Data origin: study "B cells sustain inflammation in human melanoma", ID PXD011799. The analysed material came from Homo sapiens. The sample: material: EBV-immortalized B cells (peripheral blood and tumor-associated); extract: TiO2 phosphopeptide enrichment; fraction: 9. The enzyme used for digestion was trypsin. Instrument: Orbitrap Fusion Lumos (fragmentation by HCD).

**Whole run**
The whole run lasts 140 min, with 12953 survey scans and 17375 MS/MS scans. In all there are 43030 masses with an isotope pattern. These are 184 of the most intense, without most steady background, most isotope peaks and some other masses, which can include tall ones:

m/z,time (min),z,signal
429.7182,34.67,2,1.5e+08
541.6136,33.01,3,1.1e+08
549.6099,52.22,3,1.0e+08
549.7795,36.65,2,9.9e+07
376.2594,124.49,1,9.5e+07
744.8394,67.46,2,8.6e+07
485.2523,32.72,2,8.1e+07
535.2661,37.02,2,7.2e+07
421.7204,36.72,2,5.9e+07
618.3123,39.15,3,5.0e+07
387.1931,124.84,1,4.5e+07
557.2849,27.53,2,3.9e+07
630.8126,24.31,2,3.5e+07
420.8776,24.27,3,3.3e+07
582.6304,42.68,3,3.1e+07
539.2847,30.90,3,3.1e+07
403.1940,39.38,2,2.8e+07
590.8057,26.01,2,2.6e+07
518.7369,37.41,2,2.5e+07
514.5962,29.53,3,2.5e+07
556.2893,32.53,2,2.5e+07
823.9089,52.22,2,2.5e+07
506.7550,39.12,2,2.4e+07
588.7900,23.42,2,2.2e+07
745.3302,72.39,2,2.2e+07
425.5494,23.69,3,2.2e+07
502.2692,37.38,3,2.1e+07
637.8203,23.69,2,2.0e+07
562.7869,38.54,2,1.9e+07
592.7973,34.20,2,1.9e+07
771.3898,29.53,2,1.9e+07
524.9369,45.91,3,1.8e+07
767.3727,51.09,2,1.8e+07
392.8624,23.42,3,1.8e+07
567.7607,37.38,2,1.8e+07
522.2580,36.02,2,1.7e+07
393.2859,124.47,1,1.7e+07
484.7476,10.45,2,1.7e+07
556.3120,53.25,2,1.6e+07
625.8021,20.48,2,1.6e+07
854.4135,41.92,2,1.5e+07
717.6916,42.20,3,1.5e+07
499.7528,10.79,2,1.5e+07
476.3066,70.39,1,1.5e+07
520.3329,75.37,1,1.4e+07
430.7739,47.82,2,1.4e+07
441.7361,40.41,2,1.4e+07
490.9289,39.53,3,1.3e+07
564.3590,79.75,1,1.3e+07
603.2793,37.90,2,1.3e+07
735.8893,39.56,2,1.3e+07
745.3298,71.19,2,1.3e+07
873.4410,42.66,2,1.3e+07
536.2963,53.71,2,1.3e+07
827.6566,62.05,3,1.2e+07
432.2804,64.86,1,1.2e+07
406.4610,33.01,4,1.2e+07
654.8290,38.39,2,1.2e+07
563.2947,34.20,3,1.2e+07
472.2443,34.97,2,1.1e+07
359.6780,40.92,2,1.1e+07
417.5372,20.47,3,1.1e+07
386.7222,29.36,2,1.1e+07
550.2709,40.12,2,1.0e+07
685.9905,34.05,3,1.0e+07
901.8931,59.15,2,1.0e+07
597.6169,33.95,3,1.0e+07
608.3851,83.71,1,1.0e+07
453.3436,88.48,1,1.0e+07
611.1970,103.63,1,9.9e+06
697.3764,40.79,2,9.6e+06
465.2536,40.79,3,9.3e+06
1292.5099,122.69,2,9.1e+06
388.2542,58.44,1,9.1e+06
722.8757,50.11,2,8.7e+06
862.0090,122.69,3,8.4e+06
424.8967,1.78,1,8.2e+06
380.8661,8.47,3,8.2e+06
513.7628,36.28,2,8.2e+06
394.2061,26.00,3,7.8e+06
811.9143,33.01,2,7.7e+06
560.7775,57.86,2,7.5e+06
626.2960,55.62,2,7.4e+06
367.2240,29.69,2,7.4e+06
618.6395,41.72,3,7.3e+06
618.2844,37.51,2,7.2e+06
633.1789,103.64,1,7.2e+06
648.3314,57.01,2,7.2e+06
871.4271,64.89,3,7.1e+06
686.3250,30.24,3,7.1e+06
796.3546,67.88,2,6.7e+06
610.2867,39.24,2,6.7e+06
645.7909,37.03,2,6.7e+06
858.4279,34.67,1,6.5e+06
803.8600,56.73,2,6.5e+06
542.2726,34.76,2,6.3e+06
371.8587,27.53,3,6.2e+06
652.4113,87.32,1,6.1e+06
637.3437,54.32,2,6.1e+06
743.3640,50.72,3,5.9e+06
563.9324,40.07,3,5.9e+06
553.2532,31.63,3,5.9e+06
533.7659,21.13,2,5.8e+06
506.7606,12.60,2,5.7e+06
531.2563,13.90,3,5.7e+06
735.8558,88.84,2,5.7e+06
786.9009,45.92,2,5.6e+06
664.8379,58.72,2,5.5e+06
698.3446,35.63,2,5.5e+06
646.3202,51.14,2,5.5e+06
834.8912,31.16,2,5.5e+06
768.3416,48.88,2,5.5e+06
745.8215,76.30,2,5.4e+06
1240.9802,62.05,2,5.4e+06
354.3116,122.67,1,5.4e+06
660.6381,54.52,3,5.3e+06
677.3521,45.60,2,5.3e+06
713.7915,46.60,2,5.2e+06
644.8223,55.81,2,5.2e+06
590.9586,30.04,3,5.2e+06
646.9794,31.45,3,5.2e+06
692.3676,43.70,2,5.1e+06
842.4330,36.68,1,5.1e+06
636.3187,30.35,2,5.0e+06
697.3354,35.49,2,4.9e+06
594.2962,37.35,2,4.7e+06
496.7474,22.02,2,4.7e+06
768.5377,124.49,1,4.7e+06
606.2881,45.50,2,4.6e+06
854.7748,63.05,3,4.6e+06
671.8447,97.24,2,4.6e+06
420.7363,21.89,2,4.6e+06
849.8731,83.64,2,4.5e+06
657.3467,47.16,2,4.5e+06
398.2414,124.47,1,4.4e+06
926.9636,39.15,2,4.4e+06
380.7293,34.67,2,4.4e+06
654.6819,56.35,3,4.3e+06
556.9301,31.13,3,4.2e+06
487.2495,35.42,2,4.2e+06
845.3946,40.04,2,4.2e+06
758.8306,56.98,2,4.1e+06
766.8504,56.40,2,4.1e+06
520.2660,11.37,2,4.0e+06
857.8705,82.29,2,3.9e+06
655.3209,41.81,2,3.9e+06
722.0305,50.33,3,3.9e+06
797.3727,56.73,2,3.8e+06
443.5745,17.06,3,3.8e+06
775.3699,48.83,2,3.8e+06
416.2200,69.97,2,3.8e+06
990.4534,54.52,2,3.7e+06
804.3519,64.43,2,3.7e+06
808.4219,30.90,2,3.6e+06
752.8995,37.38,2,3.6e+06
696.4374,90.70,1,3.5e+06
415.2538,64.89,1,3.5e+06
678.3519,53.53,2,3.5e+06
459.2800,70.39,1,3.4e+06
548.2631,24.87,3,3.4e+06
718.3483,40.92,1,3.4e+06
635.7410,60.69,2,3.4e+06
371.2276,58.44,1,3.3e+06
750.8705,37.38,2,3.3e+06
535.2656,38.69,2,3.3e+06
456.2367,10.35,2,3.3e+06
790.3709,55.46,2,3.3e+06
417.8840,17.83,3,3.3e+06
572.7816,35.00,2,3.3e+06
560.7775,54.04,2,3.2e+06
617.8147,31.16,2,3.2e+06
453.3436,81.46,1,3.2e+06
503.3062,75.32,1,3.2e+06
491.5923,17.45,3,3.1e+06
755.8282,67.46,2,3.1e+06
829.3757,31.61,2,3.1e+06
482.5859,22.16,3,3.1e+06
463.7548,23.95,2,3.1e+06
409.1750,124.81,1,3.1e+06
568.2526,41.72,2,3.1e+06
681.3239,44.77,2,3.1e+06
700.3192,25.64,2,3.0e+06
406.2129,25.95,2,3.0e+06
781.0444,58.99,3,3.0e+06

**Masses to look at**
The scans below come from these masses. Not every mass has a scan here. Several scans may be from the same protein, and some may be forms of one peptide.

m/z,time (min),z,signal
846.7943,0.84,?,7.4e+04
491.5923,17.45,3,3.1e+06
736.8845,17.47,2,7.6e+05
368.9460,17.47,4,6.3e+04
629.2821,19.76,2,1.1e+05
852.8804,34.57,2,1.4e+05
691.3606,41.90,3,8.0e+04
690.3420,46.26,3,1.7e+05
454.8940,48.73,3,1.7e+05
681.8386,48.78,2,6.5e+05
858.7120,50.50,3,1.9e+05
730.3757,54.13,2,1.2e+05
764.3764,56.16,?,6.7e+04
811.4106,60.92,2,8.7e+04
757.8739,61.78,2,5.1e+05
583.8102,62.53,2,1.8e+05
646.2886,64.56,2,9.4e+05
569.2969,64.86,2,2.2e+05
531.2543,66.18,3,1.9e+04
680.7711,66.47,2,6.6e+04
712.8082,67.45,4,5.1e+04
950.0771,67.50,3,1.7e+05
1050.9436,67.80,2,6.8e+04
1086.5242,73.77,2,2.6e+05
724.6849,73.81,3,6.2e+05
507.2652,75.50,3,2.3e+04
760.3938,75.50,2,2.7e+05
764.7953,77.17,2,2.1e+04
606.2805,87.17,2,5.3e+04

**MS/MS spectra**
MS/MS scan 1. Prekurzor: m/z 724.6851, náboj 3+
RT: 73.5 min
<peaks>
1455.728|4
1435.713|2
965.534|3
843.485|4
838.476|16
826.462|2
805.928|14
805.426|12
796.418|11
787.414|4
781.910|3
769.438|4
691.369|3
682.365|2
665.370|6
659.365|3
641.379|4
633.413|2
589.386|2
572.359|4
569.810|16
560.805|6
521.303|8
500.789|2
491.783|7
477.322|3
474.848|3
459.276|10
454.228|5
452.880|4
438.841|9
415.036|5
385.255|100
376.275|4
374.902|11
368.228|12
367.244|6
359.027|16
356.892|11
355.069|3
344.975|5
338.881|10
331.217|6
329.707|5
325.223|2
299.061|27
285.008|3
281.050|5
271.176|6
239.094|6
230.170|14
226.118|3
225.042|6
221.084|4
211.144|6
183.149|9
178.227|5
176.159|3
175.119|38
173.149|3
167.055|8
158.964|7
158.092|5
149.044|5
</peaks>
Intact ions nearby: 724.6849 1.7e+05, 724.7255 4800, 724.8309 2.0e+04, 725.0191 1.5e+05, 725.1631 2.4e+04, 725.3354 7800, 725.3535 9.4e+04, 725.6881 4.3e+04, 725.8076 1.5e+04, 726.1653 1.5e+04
Peaks accounted for: 175.12 y1+, 385.26 y3+, 838.48 y7+, 331.22 b1+, 459.28 b2+, 572.36 b3+, 158.09 y1-NH3+, 271.18 y2-NH3+, 367.24 y3-H2O+, 368.23 y3-NH3+, 641.38 b4-H3PO4+, 769.44 b5-H3PO4+, 826.46 b6-H3PO4+, 491.78 b7-H3PO4++, 183.15 internal PL-CO, 211.14 internal PL, 226.12 internal PQ, 454.23 internal PQLD, 230.17 cleaved tag
Candidates:
1. [TMT6plex]-TQLS[Phospho]QGRSS[Phospho]PQLDPLR (70%)
2. [TMT6plex]-TQLSQGRS[Phospho]S[Phospho]PQLDPLR (15%)
3. [TMT6plex]-TQLS[Phospho]QGRS[Phospho]SPQLDPLR (15%)
Protein: Protein LSM14 homolog A (LSM14A, Q8ND56)

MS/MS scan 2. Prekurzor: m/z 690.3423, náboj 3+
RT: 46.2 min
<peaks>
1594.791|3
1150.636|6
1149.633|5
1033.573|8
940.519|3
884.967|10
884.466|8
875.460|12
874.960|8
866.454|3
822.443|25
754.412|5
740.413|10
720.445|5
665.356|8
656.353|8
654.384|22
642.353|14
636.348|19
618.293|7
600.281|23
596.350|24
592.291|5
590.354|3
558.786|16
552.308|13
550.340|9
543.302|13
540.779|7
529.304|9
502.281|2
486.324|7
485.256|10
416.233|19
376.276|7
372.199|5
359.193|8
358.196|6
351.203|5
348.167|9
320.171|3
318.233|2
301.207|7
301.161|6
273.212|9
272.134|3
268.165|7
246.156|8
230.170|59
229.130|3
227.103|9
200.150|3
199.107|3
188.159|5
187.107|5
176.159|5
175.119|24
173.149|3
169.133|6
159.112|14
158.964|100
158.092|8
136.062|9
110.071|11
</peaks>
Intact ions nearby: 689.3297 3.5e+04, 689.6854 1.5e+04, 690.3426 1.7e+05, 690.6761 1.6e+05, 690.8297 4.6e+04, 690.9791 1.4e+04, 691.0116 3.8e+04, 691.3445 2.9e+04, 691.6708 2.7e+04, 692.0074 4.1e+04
Peaks accounted for: 175.12 y1+, 246.16 y2+, 301.21 b1+, 416.23 b2+, 592.29 b7++, 158.09 y1-NH3+, 229.13 y2-NH3+, 596.35 y6-CH4SO+, 822.44 y8-CH4SO+, 485.26 b3-H3PO4+, 600.28 b4-H3PO4+, 543.30 b7-H3PO4++, 656.35 b9-H3PO4++, 754.41 b11-H3PO4++, 273.21 a1+, 268.17 internal PVA, 486.32 internal GAK[TMT6plex], 230.17 cleaved tag
Candidates:
1. [TMT6plex]-ADS[Phospho]DGAK[TMT6plex]PEPVAM[Oxidation]AR (99%)
Protein: Hepatoma-derived growth factor-related protein 2 (HDGFL2, Q7Z4V5)

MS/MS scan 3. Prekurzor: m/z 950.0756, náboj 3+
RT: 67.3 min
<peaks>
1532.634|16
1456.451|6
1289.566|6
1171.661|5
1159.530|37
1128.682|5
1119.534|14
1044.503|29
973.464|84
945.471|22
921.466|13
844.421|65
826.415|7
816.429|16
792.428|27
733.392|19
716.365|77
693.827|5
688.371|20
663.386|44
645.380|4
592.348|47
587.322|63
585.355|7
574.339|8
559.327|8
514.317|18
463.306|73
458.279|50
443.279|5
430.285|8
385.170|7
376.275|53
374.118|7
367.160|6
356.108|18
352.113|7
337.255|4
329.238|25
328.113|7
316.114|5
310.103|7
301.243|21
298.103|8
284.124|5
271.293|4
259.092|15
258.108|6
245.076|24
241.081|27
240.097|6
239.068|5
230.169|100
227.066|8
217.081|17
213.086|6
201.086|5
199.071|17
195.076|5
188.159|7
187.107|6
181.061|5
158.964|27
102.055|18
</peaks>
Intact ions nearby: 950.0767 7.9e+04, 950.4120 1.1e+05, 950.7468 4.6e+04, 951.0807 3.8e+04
Peaks accounted for: 376.28 y1+, 463.31 y2+, 592.35 y3+, 663.39 y4+, 792.43 y5+, 921.47 y6+, 329.24 b1+, 458.28 b2+, 587.32 b3+, 716.37 b4+, 844.42 b5+, 973.46 b6+, 1044.50 b7+, 1159.53 b8+, 1532.63 b11+, 574.34 y3-H2O+, 645.38 y4-H2O+, 1119.53 y8-H3PO4+, 826.42 b5-H2O+, 301.24 a1+, 430.29 a2+, 559.33 a3+, 688.37 a4+, 816.43 a5+, 945.47 a6+, 199.07 internal ES-H2O, 201.09 internal EA, 217.08 internal ES, 227.07 internal DE-H2O, 240.10 internal EQ-H2O, 241.08 internal EE-H2O, 245.08 internal DE, 258.11 internal EQ, 259.09 internal EE, 298.10 internal EAD-H2O, 316.11 internal EAD, 356.11 internal DEE-H2O, 374.12 internal DEE, 102.06 E immonium, 230.17 cleaved tag
Candidates:
1. [TMT6plex]-VEEEQEADEEDVS[Phospho]EEEAESK[TMT6plex] (99%)
Protein: Thioredoxin-related transmembrane protein 1 (TMX1, Q9H3N1)

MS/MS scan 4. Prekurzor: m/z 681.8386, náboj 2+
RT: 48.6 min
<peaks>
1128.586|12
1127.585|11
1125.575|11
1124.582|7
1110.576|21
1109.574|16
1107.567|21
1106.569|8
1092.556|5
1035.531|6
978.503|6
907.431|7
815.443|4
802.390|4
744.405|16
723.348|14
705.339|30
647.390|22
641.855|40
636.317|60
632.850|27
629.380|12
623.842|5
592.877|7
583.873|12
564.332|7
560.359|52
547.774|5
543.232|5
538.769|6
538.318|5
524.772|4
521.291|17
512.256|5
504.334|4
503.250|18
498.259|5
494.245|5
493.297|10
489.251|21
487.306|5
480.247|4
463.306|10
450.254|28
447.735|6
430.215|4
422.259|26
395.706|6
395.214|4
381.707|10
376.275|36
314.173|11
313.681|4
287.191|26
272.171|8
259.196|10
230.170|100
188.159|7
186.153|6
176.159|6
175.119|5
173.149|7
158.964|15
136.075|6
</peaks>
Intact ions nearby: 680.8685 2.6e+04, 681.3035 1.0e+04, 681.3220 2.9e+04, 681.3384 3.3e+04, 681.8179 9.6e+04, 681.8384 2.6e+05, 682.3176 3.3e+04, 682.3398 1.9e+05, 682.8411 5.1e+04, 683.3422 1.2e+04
Peaks accounted for: 376.28 y1+, 463.31 y2+, 560.36 y3+, 287.19 b1+, 450.25 b2+, 521.29 b3+, 636.32 b4+, 629.38 y4-H3PO4+, 744.41 y5-H3PO4+, 815.44 y6-H3PO4+, 978.50 y7-H3PO4+, 705.34 b5-H3PO4+, 802.39 b6-H3PO4+, 259.20 a1+, 422.26 a2+, 493.30 a3+, 632.85 p-H3PO4++, 136.08 Y immonium, 230.17 cleaved tag
Candidates:
1. [TMT6plex]-GYADS[Phospho]PSK[TMT6plex] (98%)
Protein: Adenylyl cyclase-associated protein 1 (CAP1, Q01518)

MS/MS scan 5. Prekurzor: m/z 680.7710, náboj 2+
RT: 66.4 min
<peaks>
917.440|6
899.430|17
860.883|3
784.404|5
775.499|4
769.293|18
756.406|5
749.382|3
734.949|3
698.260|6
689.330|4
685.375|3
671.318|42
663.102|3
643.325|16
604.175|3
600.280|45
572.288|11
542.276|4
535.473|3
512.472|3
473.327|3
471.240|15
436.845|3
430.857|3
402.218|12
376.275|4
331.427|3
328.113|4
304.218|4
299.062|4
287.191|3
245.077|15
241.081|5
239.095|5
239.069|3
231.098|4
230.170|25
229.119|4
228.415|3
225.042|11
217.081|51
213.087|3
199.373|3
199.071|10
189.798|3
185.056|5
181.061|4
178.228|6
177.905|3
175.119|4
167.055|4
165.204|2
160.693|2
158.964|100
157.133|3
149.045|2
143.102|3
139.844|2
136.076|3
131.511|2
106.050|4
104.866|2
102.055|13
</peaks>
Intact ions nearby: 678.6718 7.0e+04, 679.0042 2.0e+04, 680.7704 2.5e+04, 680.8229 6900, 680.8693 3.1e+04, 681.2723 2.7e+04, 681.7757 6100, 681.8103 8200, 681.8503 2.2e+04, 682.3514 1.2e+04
Peaks accounted for: 106.05 y1+, 287.19 b1+, 402.22 b2+, 698.26 b4+, 769.29 b5+, 217.08 y2-H2O+, 471.24 b3-H3PO4+, 600.28 b4-H3PO4+, 671.32 b5-H3PO4+, 784.40 b6-H3PO4+, 899.43 b7-H3PO4+, 102.06 E immonium, 230.17 cleaved tag
Candidates:
1. [TMT6plex]-GDS[Phospho]EALDEES (99%)
Protein: Hepatoma-derived growth factor-related protein 2 (HDGFL2, Q7Z4V5)

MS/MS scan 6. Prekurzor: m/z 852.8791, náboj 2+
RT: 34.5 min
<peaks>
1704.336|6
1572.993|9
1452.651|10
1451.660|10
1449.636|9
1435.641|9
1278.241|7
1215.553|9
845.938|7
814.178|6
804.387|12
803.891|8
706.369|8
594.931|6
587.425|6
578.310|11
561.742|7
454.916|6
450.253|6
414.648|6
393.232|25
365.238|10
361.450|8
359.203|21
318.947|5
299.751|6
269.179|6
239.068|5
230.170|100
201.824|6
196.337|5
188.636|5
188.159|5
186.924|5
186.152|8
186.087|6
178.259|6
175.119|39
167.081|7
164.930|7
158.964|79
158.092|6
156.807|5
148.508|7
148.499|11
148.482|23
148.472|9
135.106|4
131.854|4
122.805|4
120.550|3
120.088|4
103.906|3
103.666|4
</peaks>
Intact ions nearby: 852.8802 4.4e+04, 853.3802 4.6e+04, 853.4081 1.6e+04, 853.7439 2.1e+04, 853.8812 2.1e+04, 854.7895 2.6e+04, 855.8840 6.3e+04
Peaks accounted for: 175.12 y1+, 359.20 y3+, 393.23 b1+, 450.25 b2+, 578.31 b3+, 706.37 b4+, 158.09 y1-NH3+, 365.24 a1+, 803.89 p-H3PO4++, 230.17 cleaved tag, 804.39 p-H3PO4++ iso1
Candidates:
1. [TMT6plex]-YGQQGSGSGQS[Phospho]PSR (60%)
2. [TMT6plex]-YGQQGS[Phospho]GSGQSPSR (20%)
3. [TMT6plex]-YGQQGSGS[Phospho]GQSPSR (10%)
Protein: Hornerin (HRNR, Q86YZ3), a common contaminant

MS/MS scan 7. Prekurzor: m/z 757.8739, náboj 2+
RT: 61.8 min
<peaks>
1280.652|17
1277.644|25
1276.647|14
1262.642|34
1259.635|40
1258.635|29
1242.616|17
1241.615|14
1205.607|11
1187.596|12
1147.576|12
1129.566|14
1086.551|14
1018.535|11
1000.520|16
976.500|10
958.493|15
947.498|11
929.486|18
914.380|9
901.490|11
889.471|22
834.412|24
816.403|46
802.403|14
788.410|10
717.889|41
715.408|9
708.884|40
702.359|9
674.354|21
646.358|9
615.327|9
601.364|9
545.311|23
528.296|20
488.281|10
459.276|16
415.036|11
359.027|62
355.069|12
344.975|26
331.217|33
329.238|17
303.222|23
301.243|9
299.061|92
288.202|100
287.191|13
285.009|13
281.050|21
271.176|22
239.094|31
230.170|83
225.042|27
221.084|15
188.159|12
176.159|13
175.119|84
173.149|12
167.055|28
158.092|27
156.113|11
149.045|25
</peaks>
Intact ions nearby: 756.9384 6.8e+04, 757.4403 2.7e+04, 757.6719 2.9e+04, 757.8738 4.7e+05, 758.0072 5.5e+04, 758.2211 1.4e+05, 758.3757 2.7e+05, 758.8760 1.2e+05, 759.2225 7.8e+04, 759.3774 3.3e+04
Peaks accounted for: 175.12 y1+, 288.20 y2+, 488.28 y4+, 601.36 y5+, 715.41 y6+, 889.47 y8+, 331.22 b1+, 459.28 b2+, 914.38 b6+, 158.09 y1-NH3+, 271.18 y2-NH3+, 958.49 y9-H3PO4+, 1086.55 y10-H3PO4+, 528.30 b3-H3PO4+, 615.33 b4-H3PO4+, 702.36 b5-H3PO4+, 816.40 b6-H3PO4+, 929.49 b7-H3PO4+, 1000.52 b8-H3PO4+, 1129.57 b9-H3PO4+, 303.22 a1+, 708.88 p-H3PO4++, 230.17 cleaved tag
Candidates:
1. [TMT6plex]-TQS[Phospho]SSNLAELR (98%)
Protein: Phosphatidylinositol 3-kinase regulatory subunit alpha (PIK3R1, P27986)

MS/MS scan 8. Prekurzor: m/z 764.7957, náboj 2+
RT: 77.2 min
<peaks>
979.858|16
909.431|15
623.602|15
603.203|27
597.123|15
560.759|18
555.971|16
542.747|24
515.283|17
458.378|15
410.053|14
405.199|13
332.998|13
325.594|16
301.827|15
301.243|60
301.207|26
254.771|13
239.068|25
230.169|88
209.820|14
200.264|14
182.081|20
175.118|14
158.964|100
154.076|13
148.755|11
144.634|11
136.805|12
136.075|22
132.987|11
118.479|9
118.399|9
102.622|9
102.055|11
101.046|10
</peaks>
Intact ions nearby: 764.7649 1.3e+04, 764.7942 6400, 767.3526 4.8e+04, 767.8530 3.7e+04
Peaks accounted for: no assignments
Candidates: unidentified

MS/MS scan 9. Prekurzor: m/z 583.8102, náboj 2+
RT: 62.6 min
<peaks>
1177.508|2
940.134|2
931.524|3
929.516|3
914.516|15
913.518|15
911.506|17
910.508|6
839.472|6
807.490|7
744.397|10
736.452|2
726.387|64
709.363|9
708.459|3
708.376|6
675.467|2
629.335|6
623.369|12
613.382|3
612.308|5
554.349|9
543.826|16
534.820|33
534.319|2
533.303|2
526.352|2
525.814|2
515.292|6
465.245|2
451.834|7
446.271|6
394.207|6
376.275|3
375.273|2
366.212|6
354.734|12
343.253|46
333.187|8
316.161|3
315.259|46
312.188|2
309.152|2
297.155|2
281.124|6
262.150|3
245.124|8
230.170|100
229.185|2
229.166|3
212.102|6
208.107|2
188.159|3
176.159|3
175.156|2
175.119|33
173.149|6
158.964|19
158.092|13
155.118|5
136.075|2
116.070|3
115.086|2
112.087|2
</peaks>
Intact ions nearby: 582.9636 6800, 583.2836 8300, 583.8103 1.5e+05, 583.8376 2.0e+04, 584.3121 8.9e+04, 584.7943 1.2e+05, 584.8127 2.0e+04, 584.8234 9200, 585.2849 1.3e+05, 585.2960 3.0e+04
Peaks accounted for: 175.12 y1+, 262.15 y2+, 333.19 y3+, 446.27 y4+, 343.25 b1+, 554.35 b3+, 158.09 y1-NH3+, 245.12 y2-NH3+, 316.16 y3-NH3+, 515.29 y5-H3PO4+, 629.34 y6-H3PO4+, 726.39 y7-H3PO4+, 623.37 b4-H3PO4+, 736.45 b5-H3PO4+, 807.49 b6-H3PO4+, 315.26 a1+, 526.35 a3+, 534.82 p-H3PO4++, 212.10 internal PN, 112.09 R-NH3 immonium, 230.17 cleaved tag
Candidates:
1. [TMT6plex]-LPNS[Phospho]IASR (99%)
Protein: Tetratricopeptide repeat protein 7A (TTC7A, Q9ULT0)

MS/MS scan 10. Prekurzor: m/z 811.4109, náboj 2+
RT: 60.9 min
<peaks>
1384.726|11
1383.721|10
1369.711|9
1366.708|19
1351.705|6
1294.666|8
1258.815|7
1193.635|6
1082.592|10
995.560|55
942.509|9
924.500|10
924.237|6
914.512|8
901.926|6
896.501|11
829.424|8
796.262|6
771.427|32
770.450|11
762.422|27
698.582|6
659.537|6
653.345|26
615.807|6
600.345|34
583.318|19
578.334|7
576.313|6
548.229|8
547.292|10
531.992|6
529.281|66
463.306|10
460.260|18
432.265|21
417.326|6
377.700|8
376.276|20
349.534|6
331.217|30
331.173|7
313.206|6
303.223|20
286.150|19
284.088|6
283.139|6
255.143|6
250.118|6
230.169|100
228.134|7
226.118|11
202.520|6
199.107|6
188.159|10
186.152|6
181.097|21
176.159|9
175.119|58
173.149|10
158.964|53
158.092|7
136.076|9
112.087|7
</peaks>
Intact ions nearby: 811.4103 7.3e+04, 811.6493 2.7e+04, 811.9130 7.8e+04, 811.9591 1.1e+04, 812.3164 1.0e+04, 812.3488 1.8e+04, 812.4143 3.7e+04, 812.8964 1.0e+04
Peaks accounted for: 175.12 y1+, 600.35 y5+, 770.45 y7+, 995.56 y9+, 331.22 b1+, 460.26 b2+, 158.09 y1-NH3+, 286.15 y2-NH3+, 583.32 y5-NH3+, 1193.64 y11-H3PO4+, 529.28 b3-H3PO4+, 924.50 b7-H3PO4+, 303.22 a1+, 432.27 a2+, 762.42 p-H3PO4++, 181.10 internal PT-H2O, 199.11 internal PT, 226.12 internal PQ, 228.13 internal VQ, 283.14 internal PQG, 112.09 R-NH3 immonium, 230.17 cleaved tag
Candidates:
1. [TMT6plex]-TES[Phospho]PQGLPTVQR (99%)
Protein: Zinc finger protein 40 (HIVEP1, P15822)

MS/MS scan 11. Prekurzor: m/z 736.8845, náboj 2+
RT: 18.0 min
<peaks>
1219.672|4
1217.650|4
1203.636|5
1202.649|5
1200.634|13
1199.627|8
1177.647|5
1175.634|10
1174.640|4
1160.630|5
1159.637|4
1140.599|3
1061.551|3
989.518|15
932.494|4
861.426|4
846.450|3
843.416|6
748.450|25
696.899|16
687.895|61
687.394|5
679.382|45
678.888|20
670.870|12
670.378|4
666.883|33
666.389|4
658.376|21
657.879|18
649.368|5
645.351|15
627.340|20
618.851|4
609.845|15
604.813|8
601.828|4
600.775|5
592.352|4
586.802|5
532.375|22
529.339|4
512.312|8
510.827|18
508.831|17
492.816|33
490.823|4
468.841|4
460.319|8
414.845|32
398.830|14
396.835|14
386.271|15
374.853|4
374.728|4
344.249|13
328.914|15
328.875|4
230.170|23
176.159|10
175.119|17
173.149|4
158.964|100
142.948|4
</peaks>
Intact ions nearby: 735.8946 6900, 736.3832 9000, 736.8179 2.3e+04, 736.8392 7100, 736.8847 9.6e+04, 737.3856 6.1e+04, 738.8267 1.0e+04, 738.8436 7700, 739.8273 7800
Peaks accounted for: 175.12 y1+, 532.38 y2+, 748.45 y4+, 374.73 y4++, 386.27 b1+, 846.45 y5-NH3+, 932.49 y6-H3PO4+, 989.52 y7-H3PO4+, 512.31 b3-H3PO4+, 627.34 b4-H3PO4+, 843.42 b6-H3PO4+, 687.90 p-H3PO4++, 230.17 cleaved tag
Candidates:
1. [TMT6plex]-RGS[Phospho]DSEK[TMT6plex]R (98%)
Protein: Arf-GAP with GTPase, ANK repeat and PH domain-containing protein 2 (AGAP2, Q99490)

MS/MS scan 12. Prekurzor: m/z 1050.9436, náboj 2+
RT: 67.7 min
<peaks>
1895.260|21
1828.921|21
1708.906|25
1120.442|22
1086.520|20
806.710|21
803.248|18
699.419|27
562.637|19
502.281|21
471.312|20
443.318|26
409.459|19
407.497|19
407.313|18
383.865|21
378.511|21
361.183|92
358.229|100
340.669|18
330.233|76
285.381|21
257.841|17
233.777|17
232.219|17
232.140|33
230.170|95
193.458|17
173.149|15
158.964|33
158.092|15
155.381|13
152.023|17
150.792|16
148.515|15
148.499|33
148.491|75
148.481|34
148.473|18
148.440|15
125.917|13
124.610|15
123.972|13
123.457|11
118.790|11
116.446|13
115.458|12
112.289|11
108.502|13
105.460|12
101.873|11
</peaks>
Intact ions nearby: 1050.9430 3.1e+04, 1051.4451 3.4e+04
Peaks accounted for: 232.14 y2+, 361.18 y3+, 1120.44 y9+, 358.23 b1+, 471.31 b2+, 699.42 b4+, 158.09 y1-NH3+, 330.23 a1+, 443.32 a2+, 230.17 cleaved tag
Candidates:
1. [TMT6plex]-QLLDS[Phospho]DEEQEEDEGR (90%)
Protein: Protein timeless homolog (TIMELESS, Q9UNS1)

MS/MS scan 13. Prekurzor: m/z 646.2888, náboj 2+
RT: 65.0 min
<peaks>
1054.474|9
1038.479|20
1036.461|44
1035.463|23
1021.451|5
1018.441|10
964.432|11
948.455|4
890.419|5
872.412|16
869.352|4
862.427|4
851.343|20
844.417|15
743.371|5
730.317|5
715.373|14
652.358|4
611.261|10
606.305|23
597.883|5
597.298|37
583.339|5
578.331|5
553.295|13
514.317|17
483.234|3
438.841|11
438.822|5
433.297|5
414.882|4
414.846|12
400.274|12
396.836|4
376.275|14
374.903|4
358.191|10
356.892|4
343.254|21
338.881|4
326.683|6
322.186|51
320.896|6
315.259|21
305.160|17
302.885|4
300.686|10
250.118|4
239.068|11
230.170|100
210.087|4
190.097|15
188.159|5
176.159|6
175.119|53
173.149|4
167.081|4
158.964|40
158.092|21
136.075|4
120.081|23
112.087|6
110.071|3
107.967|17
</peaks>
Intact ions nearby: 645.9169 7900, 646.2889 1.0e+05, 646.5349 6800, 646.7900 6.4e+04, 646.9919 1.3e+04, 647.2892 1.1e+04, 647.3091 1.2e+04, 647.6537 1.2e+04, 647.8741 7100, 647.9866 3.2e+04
Peaks accounted for: 175.12 y1+, 322.19 y2+, 611.26 y4+, 343.25 b1+, 400.27 b2+, 514.32 b3+, 158.09 y1-NH3+, 305.16 y2-NH3+, 851.34 y7-H3PO4+, 583.34 b4-H3PO4+, 743.37 b5-H3PO4+, 872.41 b6-H3PO4+, 315.26 a1+, 597.30 p-H3PO4++, 112.09 R-NH3 immonium, 120.08 F immonium, 230.17 cleaved tag
Candidates:
1. [TMT6plex]-LGNS[Phospho]C[Carbamidomethyl]EFR (99%)
Protein: Double-stranded RNA-specific adenosine deaminase (ADAR, P55265)

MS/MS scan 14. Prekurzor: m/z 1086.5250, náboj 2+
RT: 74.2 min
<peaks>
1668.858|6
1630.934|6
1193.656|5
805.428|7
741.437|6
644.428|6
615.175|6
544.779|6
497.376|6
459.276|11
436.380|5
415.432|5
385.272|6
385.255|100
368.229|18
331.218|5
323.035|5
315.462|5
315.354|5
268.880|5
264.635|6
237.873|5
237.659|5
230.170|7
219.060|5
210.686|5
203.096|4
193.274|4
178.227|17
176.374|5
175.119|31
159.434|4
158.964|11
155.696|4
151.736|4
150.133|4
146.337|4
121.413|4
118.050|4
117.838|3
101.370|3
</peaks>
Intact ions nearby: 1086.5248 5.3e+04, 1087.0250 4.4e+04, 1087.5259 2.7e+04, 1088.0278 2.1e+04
Peaks accounted for: 175.12 y1+, 385.26 y3+, 331.22 b1+, 459.28 b2+, 368.23 y3-NH3+, 230.17 cleaved tag
Candidates:
1. [TMT6plex]-TQLS[Phospho]QGRSS[Phospho]PQLDPLR (40%)
2. [TMT6plex]-TQLSQGRS[Phospho]S[Phospho]PQLDPLR (35%)
3. [TMT6plex]-TQLS[Phospho]QGRS[Phospho]SPQLDPLR (15%)
Protein: Protein LSM14 homolog A (LSM14A, Q8ND56)

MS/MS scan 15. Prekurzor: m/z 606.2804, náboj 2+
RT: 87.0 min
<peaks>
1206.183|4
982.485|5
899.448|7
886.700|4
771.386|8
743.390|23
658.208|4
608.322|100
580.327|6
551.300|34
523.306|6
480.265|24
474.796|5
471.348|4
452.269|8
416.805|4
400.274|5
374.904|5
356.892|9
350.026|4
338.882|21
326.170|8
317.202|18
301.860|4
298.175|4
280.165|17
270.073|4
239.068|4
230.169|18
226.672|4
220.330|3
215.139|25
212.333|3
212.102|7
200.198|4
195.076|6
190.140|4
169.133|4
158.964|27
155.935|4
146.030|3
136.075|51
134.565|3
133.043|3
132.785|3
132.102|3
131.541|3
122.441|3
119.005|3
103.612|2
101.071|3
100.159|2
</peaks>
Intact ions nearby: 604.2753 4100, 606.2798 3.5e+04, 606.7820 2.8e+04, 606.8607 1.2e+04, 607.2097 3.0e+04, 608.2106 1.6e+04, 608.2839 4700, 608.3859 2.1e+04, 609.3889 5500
Peaks accounted for: 132.10 y1+, 317.20 b1+, 480.27 b2+, 551.30 b3+, 608.32 b4+, 771.39 b5+, 899.45 b6+, 215.14 y2-H3PO4+, 982.49 b7-H3PO4+, 452.27 a2+, 523.31 a3+, 580.33 a4+, 743.39 a5+, 101.07 Q immonium, 136.08 Y immonium, 230.17 cleaved tag
Candidates:
1. [TMT6plex]-SYAGYQT[Phospho]L (99%)
Protein: Isoform LAMP-2B of Lysosome-associated membrane glycoprotein 2 (LAMP2, P13473-2)

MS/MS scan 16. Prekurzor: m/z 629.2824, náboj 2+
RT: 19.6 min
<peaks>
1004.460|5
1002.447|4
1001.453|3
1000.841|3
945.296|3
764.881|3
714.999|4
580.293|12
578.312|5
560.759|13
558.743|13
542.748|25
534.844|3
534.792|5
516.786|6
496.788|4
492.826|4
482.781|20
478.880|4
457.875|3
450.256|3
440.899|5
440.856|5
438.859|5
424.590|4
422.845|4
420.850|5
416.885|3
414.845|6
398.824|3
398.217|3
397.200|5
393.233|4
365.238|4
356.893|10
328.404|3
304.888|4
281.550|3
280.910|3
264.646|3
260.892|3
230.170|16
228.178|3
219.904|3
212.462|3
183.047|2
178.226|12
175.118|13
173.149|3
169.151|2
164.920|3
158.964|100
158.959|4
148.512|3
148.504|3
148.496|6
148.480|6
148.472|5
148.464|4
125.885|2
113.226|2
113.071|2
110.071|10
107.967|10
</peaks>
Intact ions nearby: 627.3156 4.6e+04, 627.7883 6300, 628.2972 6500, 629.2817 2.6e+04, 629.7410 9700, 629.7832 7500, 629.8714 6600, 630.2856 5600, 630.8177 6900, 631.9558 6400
Peaks accounted for: 175.12 y1+, 393.23 b1+, 450.26 b2+, 578.31 b3+, 365.24 a1+, 580.29 p-H3PO4++, 110.07 H immonium, 230.17 cleaved tag
Candidates:
1. [TMT6plex]-YGQHGS[Phospho]GSR (45%)
2. [TMT6plex]-YGQHGSGS[Phospho]R (45%)
Protein: Hornerin (HRNR, Q86YZ3), a common contaminant

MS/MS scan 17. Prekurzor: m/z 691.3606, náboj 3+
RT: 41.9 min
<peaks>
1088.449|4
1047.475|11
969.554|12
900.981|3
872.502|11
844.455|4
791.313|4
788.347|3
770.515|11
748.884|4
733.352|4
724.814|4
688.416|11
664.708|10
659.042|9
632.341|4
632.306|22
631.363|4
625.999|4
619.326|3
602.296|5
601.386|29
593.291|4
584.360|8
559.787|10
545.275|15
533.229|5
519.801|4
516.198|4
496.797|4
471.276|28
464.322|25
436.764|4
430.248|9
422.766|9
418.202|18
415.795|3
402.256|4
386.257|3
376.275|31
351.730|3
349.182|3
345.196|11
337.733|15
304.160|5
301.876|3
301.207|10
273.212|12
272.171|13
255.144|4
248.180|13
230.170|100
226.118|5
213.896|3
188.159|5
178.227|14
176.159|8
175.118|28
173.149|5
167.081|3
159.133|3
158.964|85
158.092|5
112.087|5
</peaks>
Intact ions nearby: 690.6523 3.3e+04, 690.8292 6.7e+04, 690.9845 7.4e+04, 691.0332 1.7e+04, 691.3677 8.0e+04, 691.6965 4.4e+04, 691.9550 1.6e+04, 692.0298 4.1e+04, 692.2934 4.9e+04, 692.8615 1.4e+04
Peaks accounted for: 376.28 y1+, 601.39 y3+, 688.42 y4+, 872.50 y6+, 969.55 y7+, 345.20 b1+, 351.73 b2++, 584.36 y3-NH3+, 230.17 cleaved tag
Candidates:
1. [TMT6plex]-DK[TMT6plex]M[Oxidation]SS[Phospho]PPSSPQK[TMT6plex] (85%)
2. [TMT6plex]-DK[TMT6plex]M[Oxidation]S[Phospho]SPPSSPQK[TMT6plex] (10%)
Protein: Fibronectin type-III domain-containing protein 3A (FNDC3A, Q9Y2H6)

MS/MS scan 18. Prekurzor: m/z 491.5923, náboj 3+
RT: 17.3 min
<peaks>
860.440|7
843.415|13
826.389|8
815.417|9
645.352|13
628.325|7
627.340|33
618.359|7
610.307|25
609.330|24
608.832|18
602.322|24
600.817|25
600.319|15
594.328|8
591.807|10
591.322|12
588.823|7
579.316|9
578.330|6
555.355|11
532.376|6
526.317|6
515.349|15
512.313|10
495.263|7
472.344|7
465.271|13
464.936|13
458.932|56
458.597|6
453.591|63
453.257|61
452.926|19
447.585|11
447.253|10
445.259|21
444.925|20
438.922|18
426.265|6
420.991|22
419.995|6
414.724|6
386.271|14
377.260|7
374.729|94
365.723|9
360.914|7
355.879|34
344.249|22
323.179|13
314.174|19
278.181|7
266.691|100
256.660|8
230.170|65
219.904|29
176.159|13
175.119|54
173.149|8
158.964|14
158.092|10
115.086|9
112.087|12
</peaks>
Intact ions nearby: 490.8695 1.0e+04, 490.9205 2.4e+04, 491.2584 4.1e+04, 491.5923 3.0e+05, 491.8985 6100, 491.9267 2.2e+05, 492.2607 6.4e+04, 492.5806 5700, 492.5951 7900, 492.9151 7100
The same neutral mass as scan 11, in a different charge state. A modification may sit on another residue here, which would move the fragments between the two sites. The peaks in common include that scan's b1+, y1+ and y2+.
Peaks accounted for: 175.12 y1+, 532.38 y2+, 266.69 y2++, 386.27 b1+, 645.35 b4+, 323.18 b4++, 158.09 y1-NH3+, 515.35 y2-NH3+, 365.72 y4-H3PO4++, 495.26 y7-H3PO4++, 426.27 b2-NH3+, 512.31 b3-H2O+, 256.66 b3-H2O++, 627.34 b4-H2O+, 628.33 b4-NH3+, 314.17 b4-H2O++, 843.42 b6-H3PO4+, 458.93 p-H3PO4+++, 112.09 R-NH3 immonium, 230.17 cleaved tag
Candidates:
1. [TMT6plex]-RGSDS[Phospho]EK[TMT6plex]R (85%)
2. [TMT6plex]-RGS[Phospho]DSEK[TMT6plex]R (15%)
Protein: Arf-GAP with GTPase, ANK repeat and PH domain-containing protein 2 (AGAP2, Q99490)

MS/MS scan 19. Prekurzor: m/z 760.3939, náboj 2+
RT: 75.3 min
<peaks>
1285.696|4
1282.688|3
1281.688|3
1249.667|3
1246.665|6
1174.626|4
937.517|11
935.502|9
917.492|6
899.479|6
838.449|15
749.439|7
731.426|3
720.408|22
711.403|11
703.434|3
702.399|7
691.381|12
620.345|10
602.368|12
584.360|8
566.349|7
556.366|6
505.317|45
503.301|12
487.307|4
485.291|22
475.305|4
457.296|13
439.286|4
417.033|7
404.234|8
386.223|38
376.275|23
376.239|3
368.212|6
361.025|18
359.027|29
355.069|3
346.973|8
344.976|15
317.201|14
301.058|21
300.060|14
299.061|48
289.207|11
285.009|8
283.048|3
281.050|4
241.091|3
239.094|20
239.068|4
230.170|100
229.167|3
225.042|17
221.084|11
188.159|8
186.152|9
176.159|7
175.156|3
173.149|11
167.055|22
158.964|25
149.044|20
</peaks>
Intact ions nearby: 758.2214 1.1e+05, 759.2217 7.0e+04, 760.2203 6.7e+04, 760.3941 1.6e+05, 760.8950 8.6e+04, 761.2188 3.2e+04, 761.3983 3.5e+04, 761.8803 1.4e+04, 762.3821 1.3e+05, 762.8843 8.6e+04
Peaks accounted for: 376.28 y1+, 505.32 y2+, 620.35 y3+, 691.38 y4+, 838.45 y5+, 937.52 y6+, 317.20 b1+, 487.31 y2-H2O+, 386.22 b2-H3PO4+, 485.29 b3-H3PO4+, 584.36 b4-H3PO4+, 731.43 b5-H3PO4+, 917.49 b7-H3PO4+, 289.21 a1+, 711.40 p-H3PO4++, 230.17 cleaved tag
Candidates:
1. [TMT6plex]-SS[Phospho]VVFADEK[TMT6plex] (98%)
Protein: Dedicator of cytokinesis protein 2 (DOCK2, Q92608)

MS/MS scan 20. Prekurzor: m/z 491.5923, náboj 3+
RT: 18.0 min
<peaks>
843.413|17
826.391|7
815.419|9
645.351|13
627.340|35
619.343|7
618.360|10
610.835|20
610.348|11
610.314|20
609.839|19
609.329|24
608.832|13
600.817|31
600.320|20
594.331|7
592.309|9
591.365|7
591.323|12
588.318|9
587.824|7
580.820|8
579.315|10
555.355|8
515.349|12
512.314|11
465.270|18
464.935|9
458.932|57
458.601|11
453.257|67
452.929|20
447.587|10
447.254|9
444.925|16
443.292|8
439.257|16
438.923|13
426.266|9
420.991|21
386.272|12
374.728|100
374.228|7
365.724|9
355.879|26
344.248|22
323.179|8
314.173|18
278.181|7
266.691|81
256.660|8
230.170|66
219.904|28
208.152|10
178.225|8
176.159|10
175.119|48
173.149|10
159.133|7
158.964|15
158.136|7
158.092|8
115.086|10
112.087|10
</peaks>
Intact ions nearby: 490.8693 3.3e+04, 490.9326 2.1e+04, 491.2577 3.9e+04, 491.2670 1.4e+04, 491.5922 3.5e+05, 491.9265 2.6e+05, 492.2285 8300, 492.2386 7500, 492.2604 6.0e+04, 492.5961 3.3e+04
The same precursor as scan 18. A modification may sit on another residue here, which would move the fragments between the two sites. Shared peaks include that scan's b1+, y1+ and y2++.
Peaks accounted for: 175.12 y1+, 266.69 y2++, 374.73 y4++, 386.27 b1+, 443.29 b2+, 158.09 y1-NH3+, 515.35 y2-NH3+, 365.72 y4-H2O++, 426.27 b2-NH3+, 512.31 b3-H3PO4+, 256.66 b3-H3PO4++, 627.34 b4-H3PO4+, 314.17 b4-H3PO4++, 843.41 b6-H3PO4+, 458.93 p-H3PO4+++, 112.09 R-NH3 immonium, 230.17 cleaved tag
Candidates:
1. [TMT6plex]-RGS[Phospho]DSEK[TMT6plex]R (65%)
2. [TMT6plex]-RGSDS[Phospho]EK[TMT6plex]R (35%)
Protein: Arf-GAP with GTPase, ANK repeat and PH domain-containing protein 2 (AGAP2, Q99490)

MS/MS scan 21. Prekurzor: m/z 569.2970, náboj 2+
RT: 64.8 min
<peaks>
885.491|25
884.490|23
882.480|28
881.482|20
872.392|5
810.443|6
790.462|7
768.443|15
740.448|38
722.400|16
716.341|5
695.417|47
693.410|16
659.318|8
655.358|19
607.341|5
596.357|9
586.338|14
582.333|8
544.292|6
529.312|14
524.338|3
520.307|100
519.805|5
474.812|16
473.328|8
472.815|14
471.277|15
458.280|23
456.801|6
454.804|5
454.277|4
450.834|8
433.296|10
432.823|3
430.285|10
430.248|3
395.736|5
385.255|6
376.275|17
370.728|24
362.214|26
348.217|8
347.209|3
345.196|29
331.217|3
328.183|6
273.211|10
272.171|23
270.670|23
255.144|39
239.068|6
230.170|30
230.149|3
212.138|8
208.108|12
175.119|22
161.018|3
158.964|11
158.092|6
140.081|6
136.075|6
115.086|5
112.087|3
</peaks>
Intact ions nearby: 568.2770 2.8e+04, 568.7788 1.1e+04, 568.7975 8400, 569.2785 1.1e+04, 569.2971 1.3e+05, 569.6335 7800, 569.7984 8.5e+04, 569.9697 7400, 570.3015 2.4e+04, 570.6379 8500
Peaks accounted for: 175.12 y1+, 272.17 y2+, 385.26 y3+, 345.20 b1+, 458.28 b2+, 586.34 b3+, 158.09 y1-NH3+, 255.14 y2-NH3+, 454.28 y4-H3PO4+, 582.33 y5-H3PO4+, 695.42 y6-H3PO4+, 655.36 b4-H3PO4+, 768.44 b5-H3PO4+, 430.29 a2+, 520.31 p-H3PO4++, 112.09 R-NH3 immonium, 230.17 cleaved tag
Candidates:
1. [TMT6plex]-DIQS[Phospho]LPR (99%)
Protein: EH domain-containing protein 3 (EHD3, Q9NZN3) (or a close relative)

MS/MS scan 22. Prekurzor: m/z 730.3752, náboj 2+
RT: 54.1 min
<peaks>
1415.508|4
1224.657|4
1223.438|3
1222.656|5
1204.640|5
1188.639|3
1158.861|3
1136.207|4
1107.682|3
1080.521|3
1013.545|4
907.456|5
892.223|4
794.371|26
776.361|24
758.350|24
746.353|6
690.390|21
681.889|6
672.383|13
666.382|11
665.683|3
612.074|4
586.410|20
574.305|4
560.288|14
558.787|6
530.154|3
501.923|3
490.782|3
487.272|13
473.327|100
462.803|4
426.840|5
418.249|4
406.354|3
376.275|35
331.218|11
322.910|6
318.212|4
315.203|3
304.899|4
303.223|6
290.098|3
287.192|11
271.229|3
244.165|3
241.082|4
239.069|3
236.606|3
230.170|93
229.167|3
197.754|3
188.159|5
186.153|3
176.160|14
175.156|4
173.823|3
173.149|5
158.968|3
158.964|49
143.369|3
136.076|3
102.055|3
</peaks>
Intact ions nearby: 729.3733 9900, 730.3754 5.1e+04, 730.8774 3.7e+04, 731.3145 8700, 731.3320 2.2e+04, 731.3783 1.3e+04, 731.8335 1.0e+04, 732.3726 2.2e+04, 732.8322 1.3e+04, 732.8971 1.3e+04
Peaks accounted for: 376.28 y1+, 473.33 y2+, 586.41 y3+, 331.22 b1+, 418.25 b2+, 487.27 b3-H3PO4+, 574.31 b4-H3PO4+, 776.36 b6-H3PO4+, 303.22 a1+, 290.10 internal SSD, 230.17 cleaved tag
Candidates:
1. [TMT6plex]-TSS[Phospho]SSDIPK[TMT6plex] (70%)
2. [TMT6plex]-TSSSS[Phospho]DIPK[TMT6plex] (15%)
3. [TMT6plex]-TSSS[Phospho]SDIPK[TMT6plex] (15%)
Protein: Zinc finger protein 40 (HIVEP1, P15822)

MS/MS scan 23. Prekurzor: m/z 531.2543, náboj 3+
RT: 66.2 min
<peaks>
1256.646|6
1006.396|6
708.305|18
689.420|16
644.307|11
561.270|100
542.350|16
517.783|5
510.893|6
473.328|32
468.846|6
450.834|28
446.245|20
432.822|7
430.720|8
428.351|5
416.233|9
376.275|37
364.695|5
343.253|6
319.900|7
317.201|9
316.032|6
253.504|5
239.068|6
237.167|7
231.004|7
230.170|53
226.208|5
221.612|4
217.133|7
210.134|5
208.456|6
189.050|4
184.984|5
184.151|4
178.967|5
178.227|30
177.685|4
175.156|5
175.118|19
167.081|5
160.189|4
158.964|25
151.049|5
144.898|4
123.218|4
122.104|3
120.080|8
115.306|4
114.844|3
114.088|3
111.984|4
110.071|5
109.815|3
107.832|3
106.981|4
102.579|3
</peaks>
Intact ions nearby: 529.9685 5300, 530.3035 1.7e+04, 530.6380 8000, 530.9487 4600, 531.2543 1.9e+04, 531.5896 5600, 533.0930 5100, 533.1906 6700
Peaks accounted for: 376.28 y1+, 473.33 y2+, 237.17 y2++, 317.20 b1+, 446.25 b2+, 561.27 b3+, 708.31 b4+, 542.35 y3-H3PO4+, 689.42 y4-H3PO4+, 644.31 b4-CH4SO+, 120.08 F immonium, 230.17 cleaved tag
Candidates:
1. [TMT6plex]-SEDM[Oxidation]PFS[Phospho]PK[TMT6plex] (99%)
Protein: TP53-binding protein 1 (TP53BP1, Q12888)

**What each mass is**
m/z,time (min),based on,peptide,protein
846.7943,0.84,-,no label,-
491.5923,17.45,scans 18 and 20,[TMT6plex]-RGSDS[Phospho]EK[TMT6plex]R (site uncertain),AGAP2
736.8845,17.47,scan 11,[TMT6plex]-RGS[Phospho]DSEK[TMT6plex]R,AGAP2
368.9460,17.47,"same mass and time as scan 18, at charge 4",[TMT6plex]-RGSDS[Phospho]EK[TMT6plex]R (site uncertain),AGAP2
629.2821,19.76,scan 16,[TMT6plex]-YGQHGS[Phospho]GSR (site uncertain),"HRNR, a contaminant"
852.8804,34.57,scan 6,[TMT6plex]-YGQQGSGSGQS[Phospho]PSR (site uncertain),"HRNR, a contaminant"
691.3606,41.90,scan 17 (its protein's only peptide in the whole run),[TMT6plex]-DK[TMT6plex]M[Oxidation]SS[Phospho]PPSSPQK[TMT6plex] (site uncertain),FNDC3A (rests on one peptide)
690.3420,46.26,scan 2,[TMT6plex]-ADS[Phospho]DGAK[TMT6plex]PEPVAM[Oxidation]AR,HDGFL2
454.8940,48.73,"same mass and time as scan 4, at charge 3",[TMT6plex]-GYADS[Phospho]PSK[TMT6plex],CAP1
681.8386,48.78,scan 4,[TMT6plex]-GYADS[Phospho]PSK[TMT6plex],CAP1
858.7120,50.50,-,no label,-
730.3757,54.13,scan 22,[TMT6plex]-TSS[Phospho]SSDIPK[TMT6plex] (site uncertain),HIVEP1
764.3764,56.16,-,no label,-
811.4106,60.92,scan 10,[TMT6plex]-TES[Phospho]PQGLPTVQR,HIVEP1
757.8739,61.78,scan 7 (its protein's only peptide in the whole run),[TMT6plex]-TQS[Phospho]SSNLAELR,PIK3R1 (rests on one peptide)
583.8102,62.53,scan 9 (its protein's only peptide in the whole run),[TMT6plex]-LPNS[Phospho]IASR,TTC7A (rests on one peptide)
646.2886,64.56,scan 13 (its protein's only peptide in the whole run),[TMT6plex]-LGNS[Phospho]C[Carbamidomethyl]EFR,ADAR (rests on one peptide)
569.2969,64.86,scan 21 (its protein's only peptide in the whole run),[TMT6plex]-DIQS[Phospho]LPR,EHD3 (or a close relative) (rests on one peptide)
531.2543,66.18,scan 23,[TMT6plex]-SEDM[Oxidation]PFS[Phospho]PK[TMT6plex],TP53BP1
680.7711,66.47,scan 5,[TMT6plex]-GDS[Phospho]EALDEES,HDGFL2
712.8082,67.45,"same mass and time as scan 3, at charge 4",[TMT6plex]-VEEEQEADEEDVS[Phospho]EEEAESK[TMT6plex],TMX1
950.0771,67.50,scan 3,[TMT6plex]-VEEEQEADEEDVS[Phospho]EEEAESK[TMT6plex],TMX1
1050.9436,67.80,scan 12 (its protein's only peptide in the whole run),[TMT6plex]-QLLDS[Phospho]DEEQEEDEGR,TIMELESS (rests on one peptide)
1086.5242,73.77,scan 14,[TMT6plex]-TQLS[Phospho]QGRSS[Phospho]PQLDPLR (site uncertain),LSM14A
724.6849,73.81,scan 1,[TMT6plex]-TQLS[Phospho]QGRSS[Phospho]PQLDPLR (site uncertain),LSM14A
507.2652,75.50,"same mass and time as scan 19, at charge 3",[TMT6plex]-SS[Phospho]VVFADEK[TMT6plex],DOCK2
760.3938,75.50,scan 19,[TMT6plex]-SS[Phospho]VVFADEK[TMT6plex],DOCK2
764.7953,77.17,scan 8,no label,-
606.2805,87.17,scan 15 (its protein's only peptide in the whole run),[TMT6plex]-SYAGYQT[Phospho]L,LAMP2 (rests on one peptide)

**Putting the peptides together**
- Scans 2 and 5: 2 peptides of Hepatoma-derived growth factor-related protein 2 (HDGFL2, Q7Z4V5). These scans cover residues 238-252 and 662-671 of its 671 residues.
- Scans 6 and 16: 2 peptides of Hornerin (HRNR, Q86YZ3), a common contaminant. These scans cover residues 283-291 and 649-662 of its 2850 residues.
- Scans 10 and 22: 2 peptides of Zinc finger protein 40 (HIVEP1, P15822). These scans cover residues 803-811 and 2597-2608 of its 2718 residues.